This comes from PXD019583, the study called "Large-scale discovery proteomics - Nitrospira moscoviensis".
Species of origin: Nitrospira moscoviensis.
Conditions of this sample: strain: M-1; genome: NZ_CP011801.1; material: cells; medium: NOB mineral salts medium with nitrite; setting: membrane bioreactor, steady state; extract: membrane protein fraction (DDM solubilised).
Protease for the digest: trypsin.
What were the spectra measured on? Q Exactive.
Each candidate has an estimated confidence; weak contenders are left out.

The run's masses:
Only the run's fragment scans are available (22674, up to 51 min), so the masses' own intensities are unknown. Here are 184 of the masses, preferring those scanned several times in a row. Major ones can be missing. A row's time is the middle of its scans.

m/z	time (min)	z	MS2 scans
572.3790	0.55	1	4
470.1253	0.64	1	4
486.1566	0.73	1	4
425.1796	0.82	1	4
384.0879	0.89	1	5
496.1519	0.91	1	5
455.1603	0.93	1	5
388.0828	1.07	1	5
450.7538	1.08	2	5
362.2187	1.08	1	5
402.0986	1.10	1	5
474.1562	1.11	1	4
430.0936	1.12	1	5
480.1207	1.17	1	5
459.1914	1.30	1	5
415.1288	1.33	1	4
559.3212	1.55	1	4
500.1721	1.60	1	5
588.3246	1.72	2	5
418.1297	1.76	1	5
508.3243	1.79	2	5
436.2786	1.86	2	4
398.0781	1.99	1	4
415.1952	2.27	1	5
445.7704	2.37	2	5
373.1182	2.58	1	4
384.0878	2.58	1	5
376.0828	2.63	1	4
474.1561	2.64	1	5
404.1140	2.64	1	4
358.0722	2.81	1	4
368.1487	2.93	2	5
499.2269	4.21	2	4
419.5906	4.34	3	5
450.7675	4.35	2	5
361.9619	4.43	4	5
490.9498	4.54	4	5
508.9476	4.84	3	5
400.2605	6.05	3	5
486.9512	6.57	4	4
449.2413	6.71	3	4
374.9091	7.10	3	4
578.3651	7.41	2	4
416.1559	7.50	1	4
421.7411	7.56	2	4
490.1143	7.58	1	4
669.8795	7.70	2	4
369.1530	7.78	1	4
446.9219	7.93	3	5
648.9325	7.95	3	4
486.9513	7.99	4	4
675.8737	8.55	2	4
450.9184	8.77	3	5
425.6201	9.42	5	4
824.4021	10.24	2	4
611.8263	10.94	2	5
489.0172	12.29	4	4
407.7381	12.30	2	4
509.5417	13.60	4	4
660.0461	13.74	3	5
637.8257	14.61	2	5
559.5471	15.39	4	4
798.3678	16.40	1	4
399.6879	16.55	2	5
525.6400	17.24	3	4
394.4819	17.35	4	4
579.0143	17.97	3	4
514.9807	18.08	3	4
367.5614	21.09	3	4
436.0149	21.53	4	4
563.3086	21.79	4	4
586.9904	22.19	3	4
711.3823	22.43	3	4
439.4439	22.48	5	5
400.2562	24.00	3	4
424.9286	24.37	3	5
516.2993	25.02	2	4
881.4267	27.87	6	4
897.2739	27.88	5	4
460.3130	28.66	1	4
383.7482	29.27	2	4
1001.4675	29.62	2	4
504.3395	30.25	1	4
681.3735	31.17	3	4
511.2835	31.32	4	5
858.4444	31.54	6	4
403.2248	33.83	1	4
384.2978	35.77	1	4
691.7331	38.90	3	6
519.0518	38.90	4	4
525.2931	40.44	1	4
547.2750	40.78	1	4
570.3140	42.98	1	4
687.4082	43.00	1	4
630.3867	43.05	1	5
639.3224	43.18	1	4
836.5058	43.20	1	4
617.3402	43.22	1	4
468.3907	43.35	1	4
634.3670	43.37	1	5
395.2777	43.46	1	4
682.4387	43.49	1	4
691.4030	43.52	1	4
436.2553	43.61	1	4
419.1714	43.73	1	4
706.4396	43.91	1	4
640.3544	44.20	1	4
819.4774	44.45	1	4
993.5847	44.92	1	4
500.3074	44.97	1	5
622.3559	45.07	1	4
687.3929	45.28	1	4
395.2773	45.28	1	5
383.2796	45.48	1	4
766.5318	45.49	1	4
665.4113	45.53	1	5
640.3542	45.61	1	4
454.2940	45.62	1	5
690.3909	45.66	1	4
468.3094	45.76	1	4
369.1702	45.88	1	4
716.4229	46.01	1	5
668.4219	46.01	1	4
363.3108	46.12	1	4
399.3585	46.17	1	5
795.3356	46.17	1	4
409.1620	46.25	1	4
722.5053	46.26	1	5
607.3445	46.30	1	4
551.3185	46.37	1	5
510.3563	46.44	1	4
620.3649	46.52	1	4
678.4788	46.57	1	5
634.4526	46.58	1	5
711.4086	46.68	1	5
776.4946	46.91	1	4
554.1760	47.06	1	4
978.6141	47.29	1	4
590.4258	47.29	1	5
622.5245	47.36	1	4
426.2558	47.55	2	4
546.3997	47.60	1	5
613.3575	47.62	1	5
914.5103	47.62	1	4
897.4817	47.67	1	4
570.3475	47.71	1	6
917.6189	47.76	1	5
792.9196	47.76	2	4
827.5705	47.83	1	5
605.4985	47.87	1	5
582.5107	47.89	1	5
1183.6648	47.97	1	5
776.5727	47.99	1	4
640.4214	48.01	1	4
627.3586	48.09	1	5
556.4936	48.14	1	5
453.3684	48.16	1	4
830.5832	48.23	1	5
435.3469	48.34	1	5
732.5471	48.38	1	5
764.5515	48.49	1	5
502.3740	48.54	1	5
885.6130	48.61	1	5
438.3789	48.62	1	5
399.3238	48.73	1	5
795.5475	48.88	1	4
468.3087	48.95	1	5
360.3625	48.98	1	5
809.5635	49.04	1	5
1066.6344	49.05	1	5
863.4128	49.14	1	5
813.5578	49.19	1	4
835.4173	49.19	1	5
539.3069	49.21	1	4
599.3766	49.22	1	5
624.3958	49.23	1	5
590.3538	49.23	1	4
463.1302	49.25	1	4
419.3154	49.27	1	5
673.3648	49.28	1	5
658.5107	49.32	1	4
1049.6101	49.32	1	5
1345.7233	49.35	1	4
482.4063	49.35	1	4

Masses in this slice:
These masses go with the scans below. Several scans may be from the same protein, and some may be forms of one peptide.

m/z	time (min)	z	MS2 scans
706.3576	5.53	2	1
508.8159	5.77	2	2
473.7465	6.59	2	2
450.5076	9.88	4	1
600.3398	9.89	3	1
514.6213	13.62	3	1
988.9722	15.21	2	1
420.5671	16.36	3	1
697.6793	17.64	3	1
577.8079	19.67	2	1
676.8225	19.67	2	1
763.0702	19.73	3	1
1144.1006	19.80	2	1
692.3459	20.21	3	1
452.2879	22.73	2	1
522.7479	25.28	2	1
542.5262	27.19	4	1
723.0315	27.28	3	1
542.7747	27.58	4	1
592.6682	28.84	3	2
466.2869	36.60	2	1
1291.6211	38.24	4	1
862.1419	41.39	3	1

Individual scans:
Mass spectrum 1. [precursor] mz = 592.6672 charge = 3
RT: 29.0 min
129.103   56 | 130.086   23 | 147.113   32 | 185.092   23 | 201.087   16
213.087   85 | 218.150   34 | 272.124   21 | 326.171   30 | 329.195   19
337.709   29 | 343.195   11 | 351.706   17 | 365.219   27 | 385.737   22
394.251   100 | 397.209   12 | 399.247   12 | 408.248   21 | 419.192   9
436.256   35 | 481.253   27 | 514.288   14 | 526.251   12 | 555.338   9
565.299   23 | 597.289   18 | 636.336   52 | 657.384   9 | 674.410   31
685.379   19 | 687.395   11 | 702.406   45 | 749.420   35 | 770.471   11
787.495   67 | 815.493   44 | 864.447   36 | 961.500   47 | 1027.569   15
Putative peptide: KNRVGFLPDIAEAFAK
How sure: 0.99
Source protein: ATP synthase subunit delta (atpH, A0A0K2G789)
Fragment matches: {"147.113": "y1", "218.150": "y2", "365.219": "y3", "436.256": "y4", "565.299": "y5", "636.336": "y6", "749.420": "y7", "864.447": "y8", "961.500": "y9", "481.253": "y9++", "399.247": "b3", "555.338": "b5", "702.406": "b6", "351.706": "b6++", "815.493": "b7", "408.248": "b7++", "1027.569": "b9", "514.288": "b9++", "129.103": "y1-H2O", "130.086": "y1-NH3", "685.379": "b6-NH3", "343.195": "b6-NH3++", "674.410": "a6", "787.495": "a7", "185.092": "int PD-CO", "201.087": "int AE", "213.087": "int PD", "272.124": "int AEA", "326.171": "int LPD", "397.209": "int PDIA", "419.192": "int AEAF", "526.251": "int PDIAE", "597.289": "int PDIAEA"}

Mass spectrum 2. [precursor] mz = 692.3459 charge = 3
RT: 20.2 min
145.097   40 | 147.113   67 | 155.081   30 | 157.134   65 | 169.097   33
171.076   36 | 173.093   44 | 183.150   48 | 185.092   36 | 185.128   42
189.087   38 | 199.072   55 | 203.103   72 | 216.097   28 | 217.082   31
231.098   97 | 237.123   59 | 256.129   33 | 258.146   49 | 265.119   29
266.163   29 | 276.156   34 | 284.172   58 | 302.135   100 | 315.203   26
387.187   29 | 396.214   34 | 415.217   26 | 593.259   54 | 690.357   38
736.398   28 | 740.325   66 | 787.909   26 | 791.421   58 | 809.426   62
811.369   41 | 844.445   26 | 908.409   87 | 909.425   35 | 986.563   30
Putative peptide: ESVSLRHVTASPAFGMEEK
How sure: 0.98
Source protein: ATP synthase subunit delta (atpH, A0A0K2G789)
Fragment matches: {"147.113": "y1", "276.156": "y2", "203.103": "y3++", "593.259": "y5", "740.325": "y6", "811.369": "y7", "908.409": "y8", "217.082": "b2", "809.426": "b7", "258.146": "y2-H2O", "387.187": "y3-H2O", "199.072": "b2-H2O", "791.421": "b7-H2O", "396.214": "b7-H2O++", "189.087": "a2", "145.097": "int TA-CO", "155.081": "int TA-H2O", "169.097": "int PA", "173.093": "int TA", "185.092": "int SP", "256.129": "int ASP"}

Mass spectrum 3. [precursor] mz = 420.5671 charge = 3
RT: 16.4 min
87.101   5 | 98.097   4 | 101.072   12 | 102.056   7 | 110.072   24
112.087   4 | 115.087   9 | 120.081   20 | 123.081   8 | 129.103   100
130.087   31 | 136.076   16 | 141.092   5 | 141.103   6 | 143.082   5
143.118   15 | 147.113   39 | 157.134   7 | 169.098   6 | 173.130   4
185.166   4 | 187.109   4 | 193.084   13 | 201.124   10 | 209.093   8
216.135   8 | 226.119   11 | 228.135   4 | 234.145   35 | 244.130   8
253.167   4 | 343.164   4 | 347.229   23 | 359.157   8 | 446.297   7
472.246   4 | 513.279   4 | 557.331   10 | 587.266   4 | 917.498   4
Putative peptide: VDKDLDQVLSK
How sure: 0.99
Source protein: Lipoprotein (NITMOv2_1006, A0A0K2G912)
Fragment matches: {"147.113": "y1", "234.145": "y2", "347.229": "y3", "446.297": "y4", "917.498": "y8", "129.103": "y1-H2O", "130.087": "y1-NH3", "216.135": "y2-H2O", "557.331": "y5-NH3", "187.109": "a2", "343.164": "int DQV", "359.157": "int DKD", "101.072": "Imm-Q"}

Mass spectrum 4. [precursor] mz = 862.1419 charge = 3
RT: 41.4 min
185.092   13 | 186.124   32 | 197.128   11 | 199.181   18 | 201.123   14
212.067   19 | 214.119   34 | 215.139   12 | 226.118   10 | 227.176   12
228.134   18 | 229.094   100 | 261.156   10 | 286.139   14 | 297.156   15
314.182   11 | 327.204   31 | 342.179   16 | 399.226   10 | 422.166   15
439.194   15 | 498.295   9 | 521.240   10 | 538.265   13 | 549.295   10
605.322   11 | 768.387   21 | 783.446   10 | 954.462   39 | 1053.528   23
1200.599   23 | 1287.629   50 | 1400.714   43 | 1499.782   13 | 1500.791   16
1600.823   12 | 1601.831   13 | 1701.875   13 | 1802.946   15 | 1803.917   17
Putative peptide: NGGINVIITTTVLSFVWYMRGNK selected as M+1
How sure: 0.90
Source protein: Cytochrome ubiquinol oxidase subunit I (NITMOv2_3643, A0A0K2GGF2)
Fragment matches: {"261.156": "y2", "605.322": "y5", "768.387": "y6", "954.462": "y7", "1053.528": "y8", "1200.599": "y9", "1287.629": "y10", "1400.714": "y11", "1499.782": "y12", "1600.823": "y13", "1701.875": "y14", "1802.946": "y15", "229.094": "b3", "342.179": "b4", "212.067": "b3-NH3", "439.194": "b5-NH3", "538.265": "b6-NH3", "314.182": "a4", "186.124": "int NV-CO", "197.128": "int IT-H2O", "199.181": "int II-CO", "201.123": "int TV", "214.119": "int NV", "215.139": "int IT", "227.176": "int II", "228.134": "int IN", "327.204": "int INV", "1500.791": "y12 M+1", "1601.831": "y13 M+1"}

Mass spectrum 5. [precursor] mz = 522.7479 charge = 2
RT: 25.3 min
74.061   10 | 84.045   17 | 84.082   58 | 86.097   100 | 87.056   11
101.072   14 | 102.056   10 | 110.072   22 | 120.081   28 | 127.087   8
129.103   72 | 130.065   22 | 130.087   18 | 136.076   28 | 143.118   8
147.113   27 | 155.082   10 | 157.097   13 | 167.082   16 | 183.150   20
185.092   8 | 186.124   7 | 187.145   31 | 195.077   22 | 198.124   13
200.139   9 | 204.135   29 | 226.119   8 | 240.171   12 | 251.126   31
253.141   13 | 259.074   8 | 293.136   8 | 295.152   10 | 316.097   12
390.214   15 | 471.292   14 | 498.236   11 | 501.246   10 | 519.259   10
Putative peptide: (-17.03)-QM(+15.99)GPIEWGK
How sure: 0.99
Source protein: Cytochrome ubiquinol oxidase subunit I (NITMOv2_3643, A0A0K2GGF2)
Fragment matches: {"147.113": "y1", "204.135": "y2", "390.214": "y3", "519.259": "y4", "259.074": "b2", "316.097": "b3", "129.103": "y1-H2O", "130.087": "y1-NH3", "186.124": "y2-H2O", "501.246": "y4-H2O", "251.126": "y4-H2O++", "195.077": "b2-CH4SO", "84.045": "a1", "84.082": "Imm-K-NH3", "86.097": "Imm-L/I", "101.072": "Imm-Q", "102.056": "Imm-E"}

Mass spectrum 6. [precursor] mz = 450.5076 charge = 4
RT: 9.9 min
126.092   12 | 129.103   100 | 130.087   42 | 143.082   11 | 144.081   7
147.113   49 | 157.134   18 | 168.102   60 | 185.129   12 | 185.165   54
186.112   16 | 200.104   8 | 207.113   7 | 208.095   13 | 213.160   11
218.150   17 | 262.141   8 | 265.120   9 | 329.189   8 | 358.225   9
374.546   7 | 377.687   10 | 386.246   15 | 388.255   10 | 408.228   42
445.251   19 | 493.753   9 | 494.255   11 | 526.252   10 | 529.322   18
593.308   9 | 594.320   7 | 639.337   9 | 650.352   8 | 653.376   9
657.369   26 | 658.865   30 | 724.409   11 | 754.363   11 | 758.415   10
Putative peptide: VLAAQPRNPQAHQGLAK
How sure: 0.99
Source protein: Uncharacterized protein (NITMOv2_1002, A0A0K2G9A6)
Fragment matches: {"147.113": "y1", "218.150": "y2", "388.255": "y4", "653.376": "y6", "724.409": "y7", "658.865": "y12++", "758.415": "y14++", "213.160": "b2", "129.103": "y1-H2O", "130.087": "y1-NH3", "650.352": "y12-NH3++", "185.165": "a2"}

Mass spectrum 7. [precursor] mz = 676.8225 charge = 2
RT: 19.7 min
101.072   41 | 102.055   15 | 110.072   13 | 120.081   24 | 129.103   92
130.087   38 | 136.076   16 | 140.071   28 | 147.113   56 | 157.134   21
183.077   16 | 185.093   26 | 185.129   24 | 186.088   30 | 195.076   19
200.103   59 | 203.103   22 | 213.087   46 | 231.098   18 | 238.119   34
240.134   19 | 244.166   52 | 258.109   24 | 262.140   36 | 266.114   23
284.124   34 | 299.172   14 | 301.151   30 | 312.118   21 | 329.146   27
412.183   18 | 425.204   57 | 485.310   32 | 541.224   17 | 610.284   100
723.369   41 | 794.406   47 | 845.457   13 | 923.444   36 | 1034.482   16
Putative peptide: ETAQEAIGQYDK
How sure: 0.99
Source protein: Uncharacterized protein (NITMOv2_1002, A0A0K2G9A6)
Fragment matches: {"147.113": "y1", "262.140": "y2", "425.204": "y3", "610.284": "y5", "723.369": "y6", "794.406": "y7", "923.444": "y8", "231.098": "b2", "129.103": "y1-H2O", "130.087": "y1-NH3", "1034.482": "y9-NH3", "213.087": "b2-H2O", "284.124": "b3-H2O", "412.183": "b4-H2O", "541.224": "b5-H2O", "102.055": "a1", "203.103": "a2", "157.134": "int AI-CO", "185.129": "int AI", "186.088": "int GQ", "200.103": "int AQ", "258.109": "int QE", "299.172": "int IGQ", "301.151": "int TAQ", "329.146": "int AQE", "101.072": "Imm-Q", "136.076": "Imm-Y"}

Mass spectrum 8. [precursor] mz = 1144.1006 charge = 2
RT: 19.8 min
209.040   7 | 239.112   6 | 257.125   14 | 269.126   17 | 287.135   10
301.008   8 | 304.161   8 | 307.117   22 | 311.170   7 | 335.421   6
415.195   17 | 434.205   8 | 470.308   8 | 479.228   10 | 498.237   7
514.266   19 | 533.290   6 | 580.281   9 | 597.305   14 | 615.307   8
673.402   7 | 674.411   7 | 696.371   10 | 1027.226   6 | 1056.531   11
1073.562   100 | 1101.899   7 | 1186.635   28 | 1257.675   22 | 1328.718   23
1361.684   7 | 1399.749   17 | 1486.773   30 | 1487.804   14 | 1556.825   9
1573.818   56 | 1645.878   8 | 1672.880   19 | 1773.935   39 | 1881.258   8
Putative peptide: GTQQVTVSSAAALPSSEQERIK
How sure: 0.99
Source protein: ATP synthase subunit delta (atpH, A0A0K2G789)
Fragment matches: {"673.402": "y5", "1073.562": "y9", "1186.635": "y10", "1257.675": "y11", "1328.718": "y12", "1399.749": "y13", "1486.773": "y14", "1573.818": "y15", "1672.880": "y16", "1773.935": "y17", "287.135": "b3", "415.195": "b4", "514.266": "b5", "615.307": "b6", "1056.531": "y9-NH3", "269.126": "b3-H2O", "597.305": "b6-H2O", "696.371": "b7-H2O", "257.125": "int QQ"}

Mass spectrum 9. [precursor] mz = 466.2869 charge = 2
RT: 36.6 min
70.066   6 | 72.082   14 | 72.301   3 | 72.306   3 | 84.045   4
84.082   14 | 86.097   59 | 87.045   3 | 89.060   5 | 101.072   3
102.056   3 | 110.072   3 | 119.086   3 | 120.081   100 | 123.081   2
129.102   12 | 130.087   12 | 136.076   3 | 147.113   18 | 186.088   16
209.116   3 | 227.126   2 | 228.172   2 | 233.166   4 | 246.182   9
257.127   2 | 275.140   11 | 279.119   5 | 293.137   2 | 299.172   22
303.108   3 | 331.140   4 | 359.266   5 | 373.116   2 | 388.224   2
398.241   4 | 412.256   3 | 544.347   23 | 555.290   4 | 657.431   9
Putative peptide: (+27.99)-VFLGQLVK
How sure: 0.90
Source protein: ATP synthase subunit delta (atpH, A0A0K2G789)
Fragment matches: {"147.113": "y1", "246.182": "y2", "359.266": "y3", "544.347": "y5", "657.431": "y6", "275.140": "b2", "388.224": "b3", "129.102": "y1-H2O", "130.087": "y1-NH3", "228.172": "y2-H2O", "257.127": "b2-H2O", "555.290": "b5-H2O", "186.088": "int GQ", "299.172": "int LGQ", "398.241": "int GQLV", "412.256": "int LGQL", "72.082": "Imm-V", "84.045": "Imm-Q-NH3", "84.082": "Imm-K-NH3", "86.097": "Imm-L/I", "101.072": "Imm-Q", "120.081": "Imm-F"}

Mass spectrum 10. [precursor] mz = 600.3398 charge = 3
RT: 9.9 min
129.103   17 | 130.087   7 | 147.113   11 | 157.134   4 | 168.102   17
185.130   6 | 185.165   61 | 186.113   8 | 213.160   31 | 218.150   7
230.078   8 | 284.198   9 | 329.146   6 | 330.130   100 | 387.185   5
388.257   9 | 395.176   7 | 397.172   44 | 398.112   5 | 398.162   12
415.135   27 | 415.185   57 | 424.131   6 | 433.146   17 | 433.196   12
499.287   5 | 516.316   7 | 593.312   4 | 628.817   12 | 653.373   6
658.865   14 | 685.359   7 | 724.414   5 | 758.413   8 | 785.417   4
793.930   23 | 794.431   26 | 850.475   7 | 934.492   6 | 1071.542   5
Same neutral mass as scan 6, in a different charge state and at about the same time. Recurring here: that scan's b2, y1, y2, y4, y6, y7, y12++ and y14++.
Putative peptide: VLAAQPRNPQAHQGLAK
How sure: 0.99
Source protein: Uncharacterized protein (NITMOv2_1002, A0A0K2G9A6)
Fragment matches: {"147.113": "y1", "218.150": "y2", "388.257": "y4", "516.316": "y5", "653.373": "y6", "724.414": "y7", "658.865": "y12++", "758.413": "y14++", "793.930": "y15++", "213.160": "b2", "284.198": "b3", "129.103": "y1-H2O", "130.087": "y1-NH3", "499.287": "y5-NH3", "785.417": "y15-NH3++", "185.165": "a2", "593.312": "int PRNPQ", "794.431": "y15++ M+1"}

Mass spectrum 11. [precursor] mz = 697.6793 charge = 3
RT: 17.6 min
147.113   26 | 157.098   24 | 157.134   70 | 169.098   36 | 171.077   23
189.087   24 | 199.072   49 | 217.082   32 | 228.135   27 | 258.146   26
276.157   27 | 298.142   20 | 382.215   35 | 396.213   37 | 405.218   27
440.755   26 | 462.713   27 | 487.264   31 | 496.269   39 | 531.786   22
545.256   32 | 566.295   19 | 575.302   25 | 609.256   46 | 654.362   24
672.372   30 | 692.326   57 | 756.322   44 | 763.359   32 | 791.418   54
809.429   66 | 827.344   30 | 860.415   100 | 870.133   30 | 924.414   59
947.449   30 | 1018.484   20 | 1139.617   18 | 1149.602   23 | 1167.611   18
Against scan 2, the neutral mass is about 16.00 Da heavier. The peaks in common include that scan's b2, b7, y1 and y2. Moved by the same mass: scan 2's y5 to 609.256, y6 to 756.322, y8 to 924.414.
Putative peptide: ESVSLRHVTASPAFGM(+15.99)EEK
How sure: 0.98
Source protein: ATP synthase subunit delta (atpH, A0A0K2G789)
Fragment matches: {"147.113": "y1", "276.157": "y2", "609.256": "y5", "756.322": "y6", "924.414": "y8", "462.713": "y8++", "217.082": "b2", "672.372": "b6", "809.429": "b7", "405.218": "b7++", "1167.611": "b11", "258.146": "y2-H2O", "545.256": "y5-CH4SO", "692.326": "y6-CH4SO", "763.359": "y7-CH4SO", "860.415": "y8-CH4SO", "947.449": "y9-CH4SO", "1018.484": "y10-CH4SO", "199.072": "b2-H2O", "298.142": "b3-H2O", "654.362": "b6-H2O", "791.418": "b7-H2O", "396.213": "b7-H2O++", "496.269": "b9-H2O++", "531.786": "b10-H2O++", "1149.602": "b11-H2O", "575.302": "b11-H2O++", "189.087": "a2", "1139.617": "a11", "169.098": "int PA"}

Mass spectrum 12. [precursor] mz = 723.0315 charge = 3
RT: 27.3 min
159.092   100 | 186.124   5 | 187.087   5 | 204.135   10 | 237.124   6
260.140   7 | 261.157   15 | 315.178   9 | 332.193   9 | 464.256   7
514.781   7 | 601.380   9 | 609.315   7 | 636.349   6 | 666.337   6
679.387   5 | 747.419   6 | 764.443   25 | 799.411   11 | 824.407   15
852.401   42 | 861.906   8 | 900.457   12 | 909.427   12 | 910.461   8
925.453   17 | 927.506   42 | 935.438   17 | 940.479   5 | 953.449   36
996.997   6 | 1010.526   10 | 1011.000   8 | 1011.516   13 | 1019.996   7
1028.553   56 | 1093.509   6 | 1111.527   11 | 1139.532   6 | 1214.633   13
Putative peptide: ASRFFGGETWTYYRIAGGK
How sure: 0.99
Source protein: Lipoprotein (NITMOv2_0409, A0A0K2G7D5)
Fragment matches: {"204.135": "y2", "261.157": "y3", "332.193": "y4", "601.380": "y6", "764.443": "y7", "927.506": "y8", "464.256": "y8++", "1028.553": "y9", "514.781": "y9++", "1214.633": "y10", "315.178": "b3", "609.315": "b5", "666.337": "b6", "852.401": "b8", "953.449": "b9", "1139.532": "b10", "861.906": "b14++", "186.124": "y2-H2O", "747.419": "y7-NH3", "935.438": "b9-H2O", "824.407": "a8", "925.453": "a9", "1111.527": "a10", "159.092": "Imm-W"}

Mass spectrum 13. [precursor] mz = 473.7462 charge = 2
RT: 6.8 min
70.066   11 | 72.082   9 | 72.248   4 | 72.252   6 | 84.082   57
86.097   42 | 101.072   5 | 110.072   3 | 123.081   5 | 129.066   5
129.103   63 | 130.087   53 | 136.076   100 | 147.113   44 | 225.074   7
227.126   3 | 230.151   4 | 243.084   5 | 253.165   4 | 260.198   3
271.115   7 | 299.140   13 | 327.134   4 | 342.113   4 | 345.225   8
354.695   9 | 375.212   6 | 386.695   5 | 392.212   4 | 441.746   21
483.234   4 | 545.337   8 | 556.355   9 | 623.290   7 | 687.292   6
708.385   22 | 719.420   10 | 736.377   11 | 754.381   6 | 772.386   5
Putative peptide: YYRM(+15.99)GLK
How sure: 0.99
Source protein: Uncharacterized protein (NITMOv2_1002, A0A0K2G9A6)
Fragment matches: {"147.113": "y1", "260.198": "y2", "392.212": "y6++", "327.134": "b2", "483.234": "b3", "687.292": "b5", "129.103": "y1-H2O", "130.087": "y1-NH3", "556.355": "y5-CH4SO", "719.420": "y6-CH4SO", "623.290": "b5-CH4SO", "736.377": "b6-CH4SO", "299.140": "a2", "441.746": "precursor-CH4SO++", "84.082": "Imm-K-NH3", "86.097": "Imm-L/I", "136.076": "Imm-Y"}

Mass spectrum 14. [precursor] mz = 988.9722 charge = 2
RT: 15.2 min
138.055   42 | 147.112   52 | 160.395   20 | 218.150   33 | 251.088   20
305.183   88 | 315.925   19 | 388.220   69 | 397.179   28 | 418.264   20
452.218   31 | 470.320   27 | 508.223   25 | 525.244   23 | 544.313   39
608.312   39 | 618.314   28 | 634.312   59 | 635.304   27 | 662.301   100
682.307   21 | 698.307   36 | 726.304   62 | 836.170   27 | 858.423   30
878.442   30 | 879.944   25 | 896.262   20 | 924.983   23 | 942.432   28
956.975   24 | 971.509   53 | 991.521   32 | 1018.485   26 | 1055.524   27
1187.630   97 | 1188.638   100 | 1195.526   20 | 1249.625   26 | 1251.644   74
Putative peptide: AM(+15.99)GGQQHPVLGNYGVM(+15.99)SAK
How sure: 0.99
Source protein: Cytochrome ubiquinol oxidase subunit I (NITMOv2_3643, A0A0K2GGF2)
Fragment matches: {"147.112": "y1", "218.150": "y2", "305.183": "y3", "452.218": "y4", "608.312": "y6", "942.432": "y9", "1055.524": "y10", "1251.644": "y12", "879.944": "y17++", "726.304": "b7", "388.220": "y4-CH4SO", "544.313": "y6-CH4SO", "878.442": "y9-CH4SO", "991.521": "y10-CH4SO", "525.244": "b6-CH4SO", "662.301": "b7-CH4SO", "858.423": "b9-CH4SO", "971.509": "b10-CH4SO", "1018.485": "b10-NH3", "698.307": "a7", "956.975": "precursor-CH4SO++"}

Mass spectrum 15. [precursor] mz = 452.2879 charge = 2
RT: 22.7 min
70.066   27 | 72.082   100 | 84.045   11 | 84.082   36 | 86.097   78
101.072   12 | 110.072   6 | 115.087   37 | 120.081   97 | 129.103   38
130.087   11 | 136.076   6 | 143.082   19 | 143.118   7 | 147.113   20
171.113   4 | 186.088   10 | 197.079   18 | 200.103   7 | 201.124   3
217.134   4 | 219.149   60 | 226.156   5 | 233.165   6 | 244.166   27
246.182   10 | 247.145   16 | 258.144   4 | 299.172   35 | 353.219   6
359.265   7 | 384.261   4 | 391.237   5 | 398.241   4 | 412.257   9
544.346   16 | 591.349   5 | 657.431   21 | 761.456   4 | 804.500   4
Relative to scan 9, this peptide measures about 28.00 Da lighter. The peaks in common include scan 9's y1, y2, y3, y5 and y6. Shifted by that mass: scan 9's b2 to 247.145.
Putative peptide: VFLGQLVK
How sure: 0.99
Source protein: ATP synthase subunit delta (atpH, A0A0K2G789)
Fragment matches: {"147.113": "y1", "246.182": "y2", "359.265": "y3", "244.166": "y4++", "544.346": "y5", "657.431": "y6", "804.500": "y7", "247.145": "b2", "129.103": "y1-H2O", "130.087": "y1-NH3", "219.149": "a2", "143.118": "int LG-CO", "171.113": "int LG", "186.088": "int GQ", "299.172": "int LGQ", "398.241": "int GQLV", "412.257": "int LGQL", "72.082": "Imm-V", "84.045": "Imm-Q-NH3", "84.082": "Imm-K-NH3", "86.097": "Imm-L/I", "101.072": "Imm-Q", "120.081": "Imm-F"}

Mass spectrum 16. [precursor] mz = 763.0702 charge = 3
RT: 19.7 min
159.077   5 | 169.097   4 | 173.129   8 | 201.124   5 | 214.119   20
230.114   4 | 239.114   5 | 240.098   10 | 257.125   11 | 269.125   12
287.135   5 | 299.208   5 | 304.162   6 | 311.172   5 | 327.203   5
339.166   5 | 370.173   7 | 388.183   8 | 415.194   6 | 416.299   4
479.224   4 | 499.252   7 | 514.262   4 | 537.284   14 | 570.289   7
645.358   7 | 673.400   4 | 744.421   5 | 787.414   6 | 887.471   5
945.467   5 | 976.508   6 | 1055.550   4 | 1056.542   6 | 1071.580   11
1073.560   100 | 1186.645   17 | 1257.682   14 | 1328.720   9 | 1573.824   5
Same neutral mass as scan 8, at another charge and at about the same time. Recurring here: that scan's b4, b5, y5, y9, y10, y11, y12 and y15.
Putative peptide: GTQQVTVSSAAALPSSEQERIK
How sure: 0.99
Source protein: ATP synthase subunit delta (atpH, A0A0K2G789)
Fragment matches: {"416.299": "y3", "673.400": "y5", "976.508": "y8", "1073.560": "y9", "537.284": "y9++", "1186.645": "y10", "1257.682": "y11", "1328.720": "y12", "1573.824": "y15", "787.414": "y15++", "887.471": "y17++", "159.077": "b2", "287.135": "b3", "415.194": "b4", "514.262": "b5", "1055.550": "y9-H2O", "1056.542": "y9-NH3", "269.125": "b3-H2O", "173.129": "int VT-CO", "201.124": "int VT", "214.119": "int AAA", "230.114": "int TQ", "257.125": "int QQ", "327.203": "int AAAL"}

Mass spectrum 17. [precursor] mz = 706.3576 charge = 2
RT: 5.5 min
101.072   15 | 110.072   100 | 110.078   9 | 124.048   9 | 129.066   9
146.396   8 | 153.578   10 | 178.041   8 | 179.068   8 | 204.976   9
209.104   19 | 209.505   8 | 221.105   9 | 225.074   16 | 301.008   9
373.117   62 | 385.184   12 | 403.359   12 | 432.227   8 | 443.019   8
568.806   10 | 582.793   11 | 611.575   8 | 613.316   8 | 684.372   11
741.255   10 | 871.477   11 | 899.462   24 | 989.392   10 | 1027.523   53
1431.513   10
Putative peptide: GAIRQASSQQHASA
How sure: 0.90
Source protein: Tryptophan synthase alpha chain (trpA, A0A0K2GCL9)
Fragment matches: {"385.184": "y4", "129.066": "b2", "684.372": "b7", "899.462": "b9", "1027.523": "b10", "582.793": "b11++", "101.072": "a2", "209.104": "int HA", "110.072": "Imm-H"}

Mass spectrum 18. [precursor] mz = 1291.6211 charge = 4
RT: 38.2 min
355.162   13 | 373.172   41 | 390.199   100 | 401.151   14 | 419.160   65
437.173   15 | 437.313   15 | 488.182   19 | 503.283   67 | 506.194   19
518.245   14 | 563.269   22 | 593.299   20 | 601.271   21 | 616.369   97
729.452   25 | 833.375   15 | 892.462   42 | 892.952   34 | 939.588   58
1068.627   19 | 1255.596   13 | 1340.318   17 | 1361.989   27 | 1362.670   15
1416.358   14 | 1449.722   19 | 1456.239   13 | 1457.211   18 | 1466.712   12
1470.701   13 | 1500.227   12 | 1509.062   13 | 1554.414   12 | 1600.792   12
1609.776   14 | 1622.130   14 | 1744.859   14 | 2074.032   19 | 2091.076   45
Putative peptide: none found

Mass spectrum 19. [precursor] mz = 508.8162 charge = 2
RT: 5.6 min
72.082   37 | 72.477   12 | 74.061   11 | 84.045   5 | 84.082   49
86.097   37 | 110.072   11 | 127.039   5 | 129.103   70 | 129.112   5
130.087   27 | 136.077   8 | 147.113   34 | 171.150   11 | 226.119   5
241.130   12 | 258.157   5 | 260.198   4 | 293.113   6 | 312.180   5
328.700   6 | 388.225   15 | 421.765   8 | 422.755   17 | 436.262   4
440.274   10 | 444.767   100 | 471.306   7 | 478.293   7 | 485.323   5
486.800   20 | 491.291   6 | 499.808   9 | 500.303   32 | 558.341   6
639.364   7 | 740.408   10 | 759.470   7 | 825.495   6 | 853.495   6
Putative peptide: TRLRETLK
How sure: 0.80
Source protein: ATP synthase subunit delta (atpH, A0A0K2G789), if the peptide is right
Fragment matches: {"147.113": "y1", "260.198": "y2", "759.470": "y6", "258.157": "b2", "328.700": "b5++", "129.103": "y1-H2O", "130.087": "y1-NH3", "241.130": "b2-NH3", "639.364": "b5-NH3", "740.408": "b6-NH3", "853.495": "b7-NH3", "74.061": "a1", "499.808": "precursor-H2O++", "500.303": "precursor-NH3++", "84.045": "Imm-E-H2O", "84.082": "Imm-K-NH3", "86.097": "Imm-L/I"}

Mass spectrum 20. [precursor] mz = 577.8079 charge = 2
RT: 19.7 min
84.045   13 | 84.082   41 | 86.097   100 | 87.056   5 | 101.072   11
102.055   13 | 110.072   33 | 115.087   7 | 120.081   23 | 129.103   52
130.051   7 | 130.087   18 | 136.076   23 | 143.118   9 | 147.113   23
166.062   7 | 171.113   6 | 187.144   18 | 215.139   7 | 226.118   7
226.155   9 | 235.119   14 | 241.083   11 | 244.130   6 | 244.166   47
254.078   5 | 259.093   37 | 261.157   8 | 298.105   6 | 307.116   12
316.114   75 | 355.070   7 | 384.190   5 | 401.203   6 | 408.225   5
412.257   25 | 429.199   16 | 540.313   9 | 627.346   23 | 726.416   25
Putative peptide: (+27.99)-TEGIVSGAPAPK
How sure: 0.90
Source protein: Cytochrome ubiquinol oxidase subunit I (NITMOv2_3643, A0A0K2GGF2)
Fragment matches: {"147.113": "y1", "244.166": "y2", "412.257": "y4", "540.313": "y6", "627.346": "y7", "726.416": "y8", "130.051": "b1", "259.093": "b2", "316.114": "b3", "429.199": "b4", "129.103": "y1-H2O", "130.087": "y1-NH3", "226.155": "y2-H2O", "241.083": "b2-H2O", "298.105": "b3-H2O", "102.055": "a1", "401.203": "a4", "143.118": "int GI-CO", "171.113": "int GI", "226.118": "int GAP", "244.130": "int VSG", "84.045": "Imm-E-H2O", "84.082": "Imm-K-NH3", "86.097": "Imm-L/I"}

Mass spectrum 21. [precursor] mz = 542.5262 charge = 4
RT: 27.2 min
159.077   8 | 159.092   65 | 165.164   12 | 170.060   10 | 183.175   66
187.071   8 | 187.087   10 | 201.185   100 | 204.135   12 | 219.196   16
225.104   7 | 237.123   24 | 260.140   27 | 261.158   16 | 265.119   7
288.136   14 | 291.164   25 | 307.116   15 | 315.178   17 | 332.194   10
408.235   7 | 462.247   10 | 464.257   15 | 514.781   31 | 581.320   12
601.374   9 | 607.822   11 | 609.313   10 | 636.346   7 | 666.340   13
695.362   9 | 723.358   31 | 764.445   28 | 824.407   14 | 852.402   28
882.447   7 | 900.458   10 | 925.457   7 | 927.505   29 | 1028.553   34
The same neutral mass as scan 12, in a different charge state and at about the same time. The peaks in common include scan 12's y3, y4, y6, y7, y8, y8++, y9 and y9++.
Putative peptide: ASRFFGGETWTYYRIAGGK
How sure: 0.99
Source protein: Lipoprotein (NITMOv2_0409, A0A0K2G7D5)
Fragment matches: {"204.135": "y2", "261.158": "y3", "332.194": "y4", "601.374": "y6", "764.445": "y7", "927.505": "y8", "464.257": "y8++", "1028.553": "y9", "514.781": "y9++", "607.822": "y10++", "159.077": "b2", "315.178": "b3", "462.247": "b4", "609.313": "b5", "666.340": "b6", "723.358": "b7", "852.402": "b8", "581.320": "a5", "695.362": "a7", "824.407": "a8", "187.071": "int GE", "237.123": "int TY-CO", "260.140": "int TW-CO", "265.119": "int TY", "288.136": "int TW", "159.092": "Imm-W"}

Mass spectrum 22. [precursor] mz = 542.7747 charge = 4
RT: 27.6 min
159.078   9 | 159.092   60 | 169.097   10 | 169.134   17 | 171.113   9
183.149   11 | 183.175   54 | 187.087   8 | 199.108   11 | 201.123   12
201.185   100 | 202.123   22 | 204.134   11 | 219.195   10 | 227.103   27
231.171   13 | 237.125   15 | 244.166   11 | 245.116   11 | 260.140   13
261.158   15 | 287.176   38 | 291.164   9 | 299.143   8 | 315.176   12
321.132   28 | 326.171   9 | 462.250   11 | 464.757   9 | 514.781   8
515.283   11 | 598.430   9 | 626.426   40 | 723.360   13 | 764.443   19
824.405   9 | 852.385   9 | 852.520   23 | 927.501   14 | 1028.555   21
Putative peptide: ASRFFGGETWTYYRIAGGK selected as M+1
How sure: 0.99
Source protein: Lipoprotein (NITMOv2_0409, A0A0K2G7D5)
Fragment matches: {"204.134": "y2", "261.158": "y3", "764.443": "y7", "927.501": "y8", "1028.555": "y9", "514.781": "y9++", "159.078": "b2", "315.176": "b3", "462.250": "b4", "723.360": "b7", "852.385": "b8", "824.405": "a8", "159.092": "Imm-W", "515.283": "y9++ M+1"}

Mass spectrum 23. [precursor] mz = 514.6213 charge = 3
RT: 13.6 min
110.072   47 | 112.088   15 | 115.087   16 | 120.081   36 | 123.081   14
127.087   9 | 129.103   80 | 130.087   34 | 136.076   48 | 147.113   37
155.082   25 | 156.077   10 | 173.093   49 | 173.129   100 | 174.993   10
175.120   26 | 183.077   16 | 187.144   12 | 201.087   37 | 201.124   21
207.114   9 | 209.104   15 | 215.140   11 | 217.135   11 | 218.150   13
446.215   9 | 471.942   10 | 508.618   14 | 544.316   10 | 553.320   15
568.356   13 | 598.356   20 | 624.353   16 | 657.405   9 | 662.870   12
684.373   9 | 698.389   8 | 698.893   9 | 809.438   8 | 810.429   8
Putative peptide: EAETARARLAALNR
How sure: 0.65
Source protein: Outer membrane lipoprotein BamD-like domain-containing protein (NITMOv2_4838, A0A0K2GJT9), if the peptide is right
Fragment matches: {"175.120": "y1", "544.316": "y5", "657.405": "y6", "201.087": "b2", "684.373": "b13++", "598.356": "y11-NH3++", "662.870": "y12-NH3++", "698.389": "y13-NH3++", "183.077": "b2-H2O", "173.093": "a2", "508.618": "precursor-H2O+++", "112.088": "Imm-R-NH3", "698.893": "y13-NH3++ M+1"}

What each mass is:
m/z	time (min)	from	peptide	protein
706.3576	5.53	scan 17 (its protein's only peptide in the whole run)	GAIRQASSQQHASA	trpA (rests on one peptide)
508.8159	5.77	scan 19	TRLRETLK (uncertain)	atpH, if the peptide is right
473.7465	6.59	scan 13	YYRM(+15.99)GLK	Uncharacterized protein (A0A0K2G9A6)
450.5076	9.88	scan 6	VLAAQPRNPQAHQGLAK	Uncharacterized protein (A0A0K2G9A6)
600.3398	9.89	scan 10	VLAAQPRNPQAHQGLAK	Uncharacterized protein (A0A0K2G9A6)
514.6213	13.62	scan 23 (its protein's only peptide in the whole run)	EAETARARLAALNR (uncertain)	Outer membrane lipoprotein BamD-like domain-containing protein (A0A0K2GJT9), if the peptide is right (rests on one peptide)
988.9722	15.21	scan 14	AM(+15.99)GGQQHPVLGNYGVM(+15.99)SAK	Cytochrome ubiquinol oxidase subunit I (A0A0K2GGF2)
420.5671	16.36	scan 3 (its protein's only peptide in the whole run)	VDKDLDQVLSK	Lipoprotein (A0A0K2G912) (rests on one peptide)
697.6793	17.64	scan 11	ESVSLRHVTASPAFGM(+15.99)EEK	atpH
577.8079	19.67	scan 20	(+27.99)-TEGIVSGAPAPK	Cytochrome ubiquinol oxidase subunit I (A0A0K2GGF2)
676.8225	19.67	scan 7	ETAQEAIGQYDK	Uncharacterized protein (A0A0K2G9A6)
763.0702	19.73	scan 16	GTQQVTVSSAAALPSSEQERIK	atpH
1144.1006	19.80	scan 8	GTQQVTVSSAAALPSSEQERIK	atpH
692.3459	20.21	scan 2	ESVSLRHVTASPAFGMEEK	atpH
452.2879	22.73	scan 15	VFLGQLVK	atpH
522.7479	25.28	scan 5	(-17.03)-QM(+15.99)GPIEWGK	Cytochrome ubiquinol oxidase subunit I (A0A0K2GGF2)
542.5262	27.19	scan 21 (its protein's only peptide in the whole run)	ASRFFGGETWTYYRIAGGK	Lipoprotein (A0A0K2G7D5) (rests on one peptide)
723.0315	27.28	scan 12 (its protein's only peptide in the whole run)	ASRFFGGETWTYYRIAGGK	Lipoprotein (A0A0K2G7D5) (rests on one peptide)
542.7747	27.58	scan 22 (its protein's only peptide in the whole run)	ASRFFGGETWTYYRIAGGK selected as M+1	Lipoprotein (A0A0K2G7D5) (rests on one peptide)
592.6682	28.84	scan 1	KNRVGFLPDIAEAFAK	atpH
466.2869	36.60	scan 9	(+27.99)-VFLGQLVK	atpH
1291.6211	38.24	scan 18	unlabelled	-
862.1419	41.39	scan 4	NGGINVIITTTVLSFVWYMRGNK selected as M+1	Cytochrome ubiquinol oxidase subunit I (A0A0K2GGF2)

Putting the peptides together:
- Scans 1, 2, 8, 9, 11, 15 and 16: 4 peptides of ATP synthase subunit delta (atpH, A0A0K2G789). These scans cover residues 58-76, 95-118 and 125-146 of its 198 residues. Scan 19 may belong here too.
- Scans 4, 5, 14 and 20: 4 peptides of Cytochrome ubiquinol oxidase subunit I (NITMOv2_3643, A0A0K2GGF2). These scans cover residues 58-69, 411-452 and 523-531 of its 634 residues.
- Scans 6, 7, 10 and 13: 3 peptides of Uncharacterized protein (NITMOv2_1002, A0A0K2G9A6). These scans cover residues 121-127 and 147-175 of its 526 residues.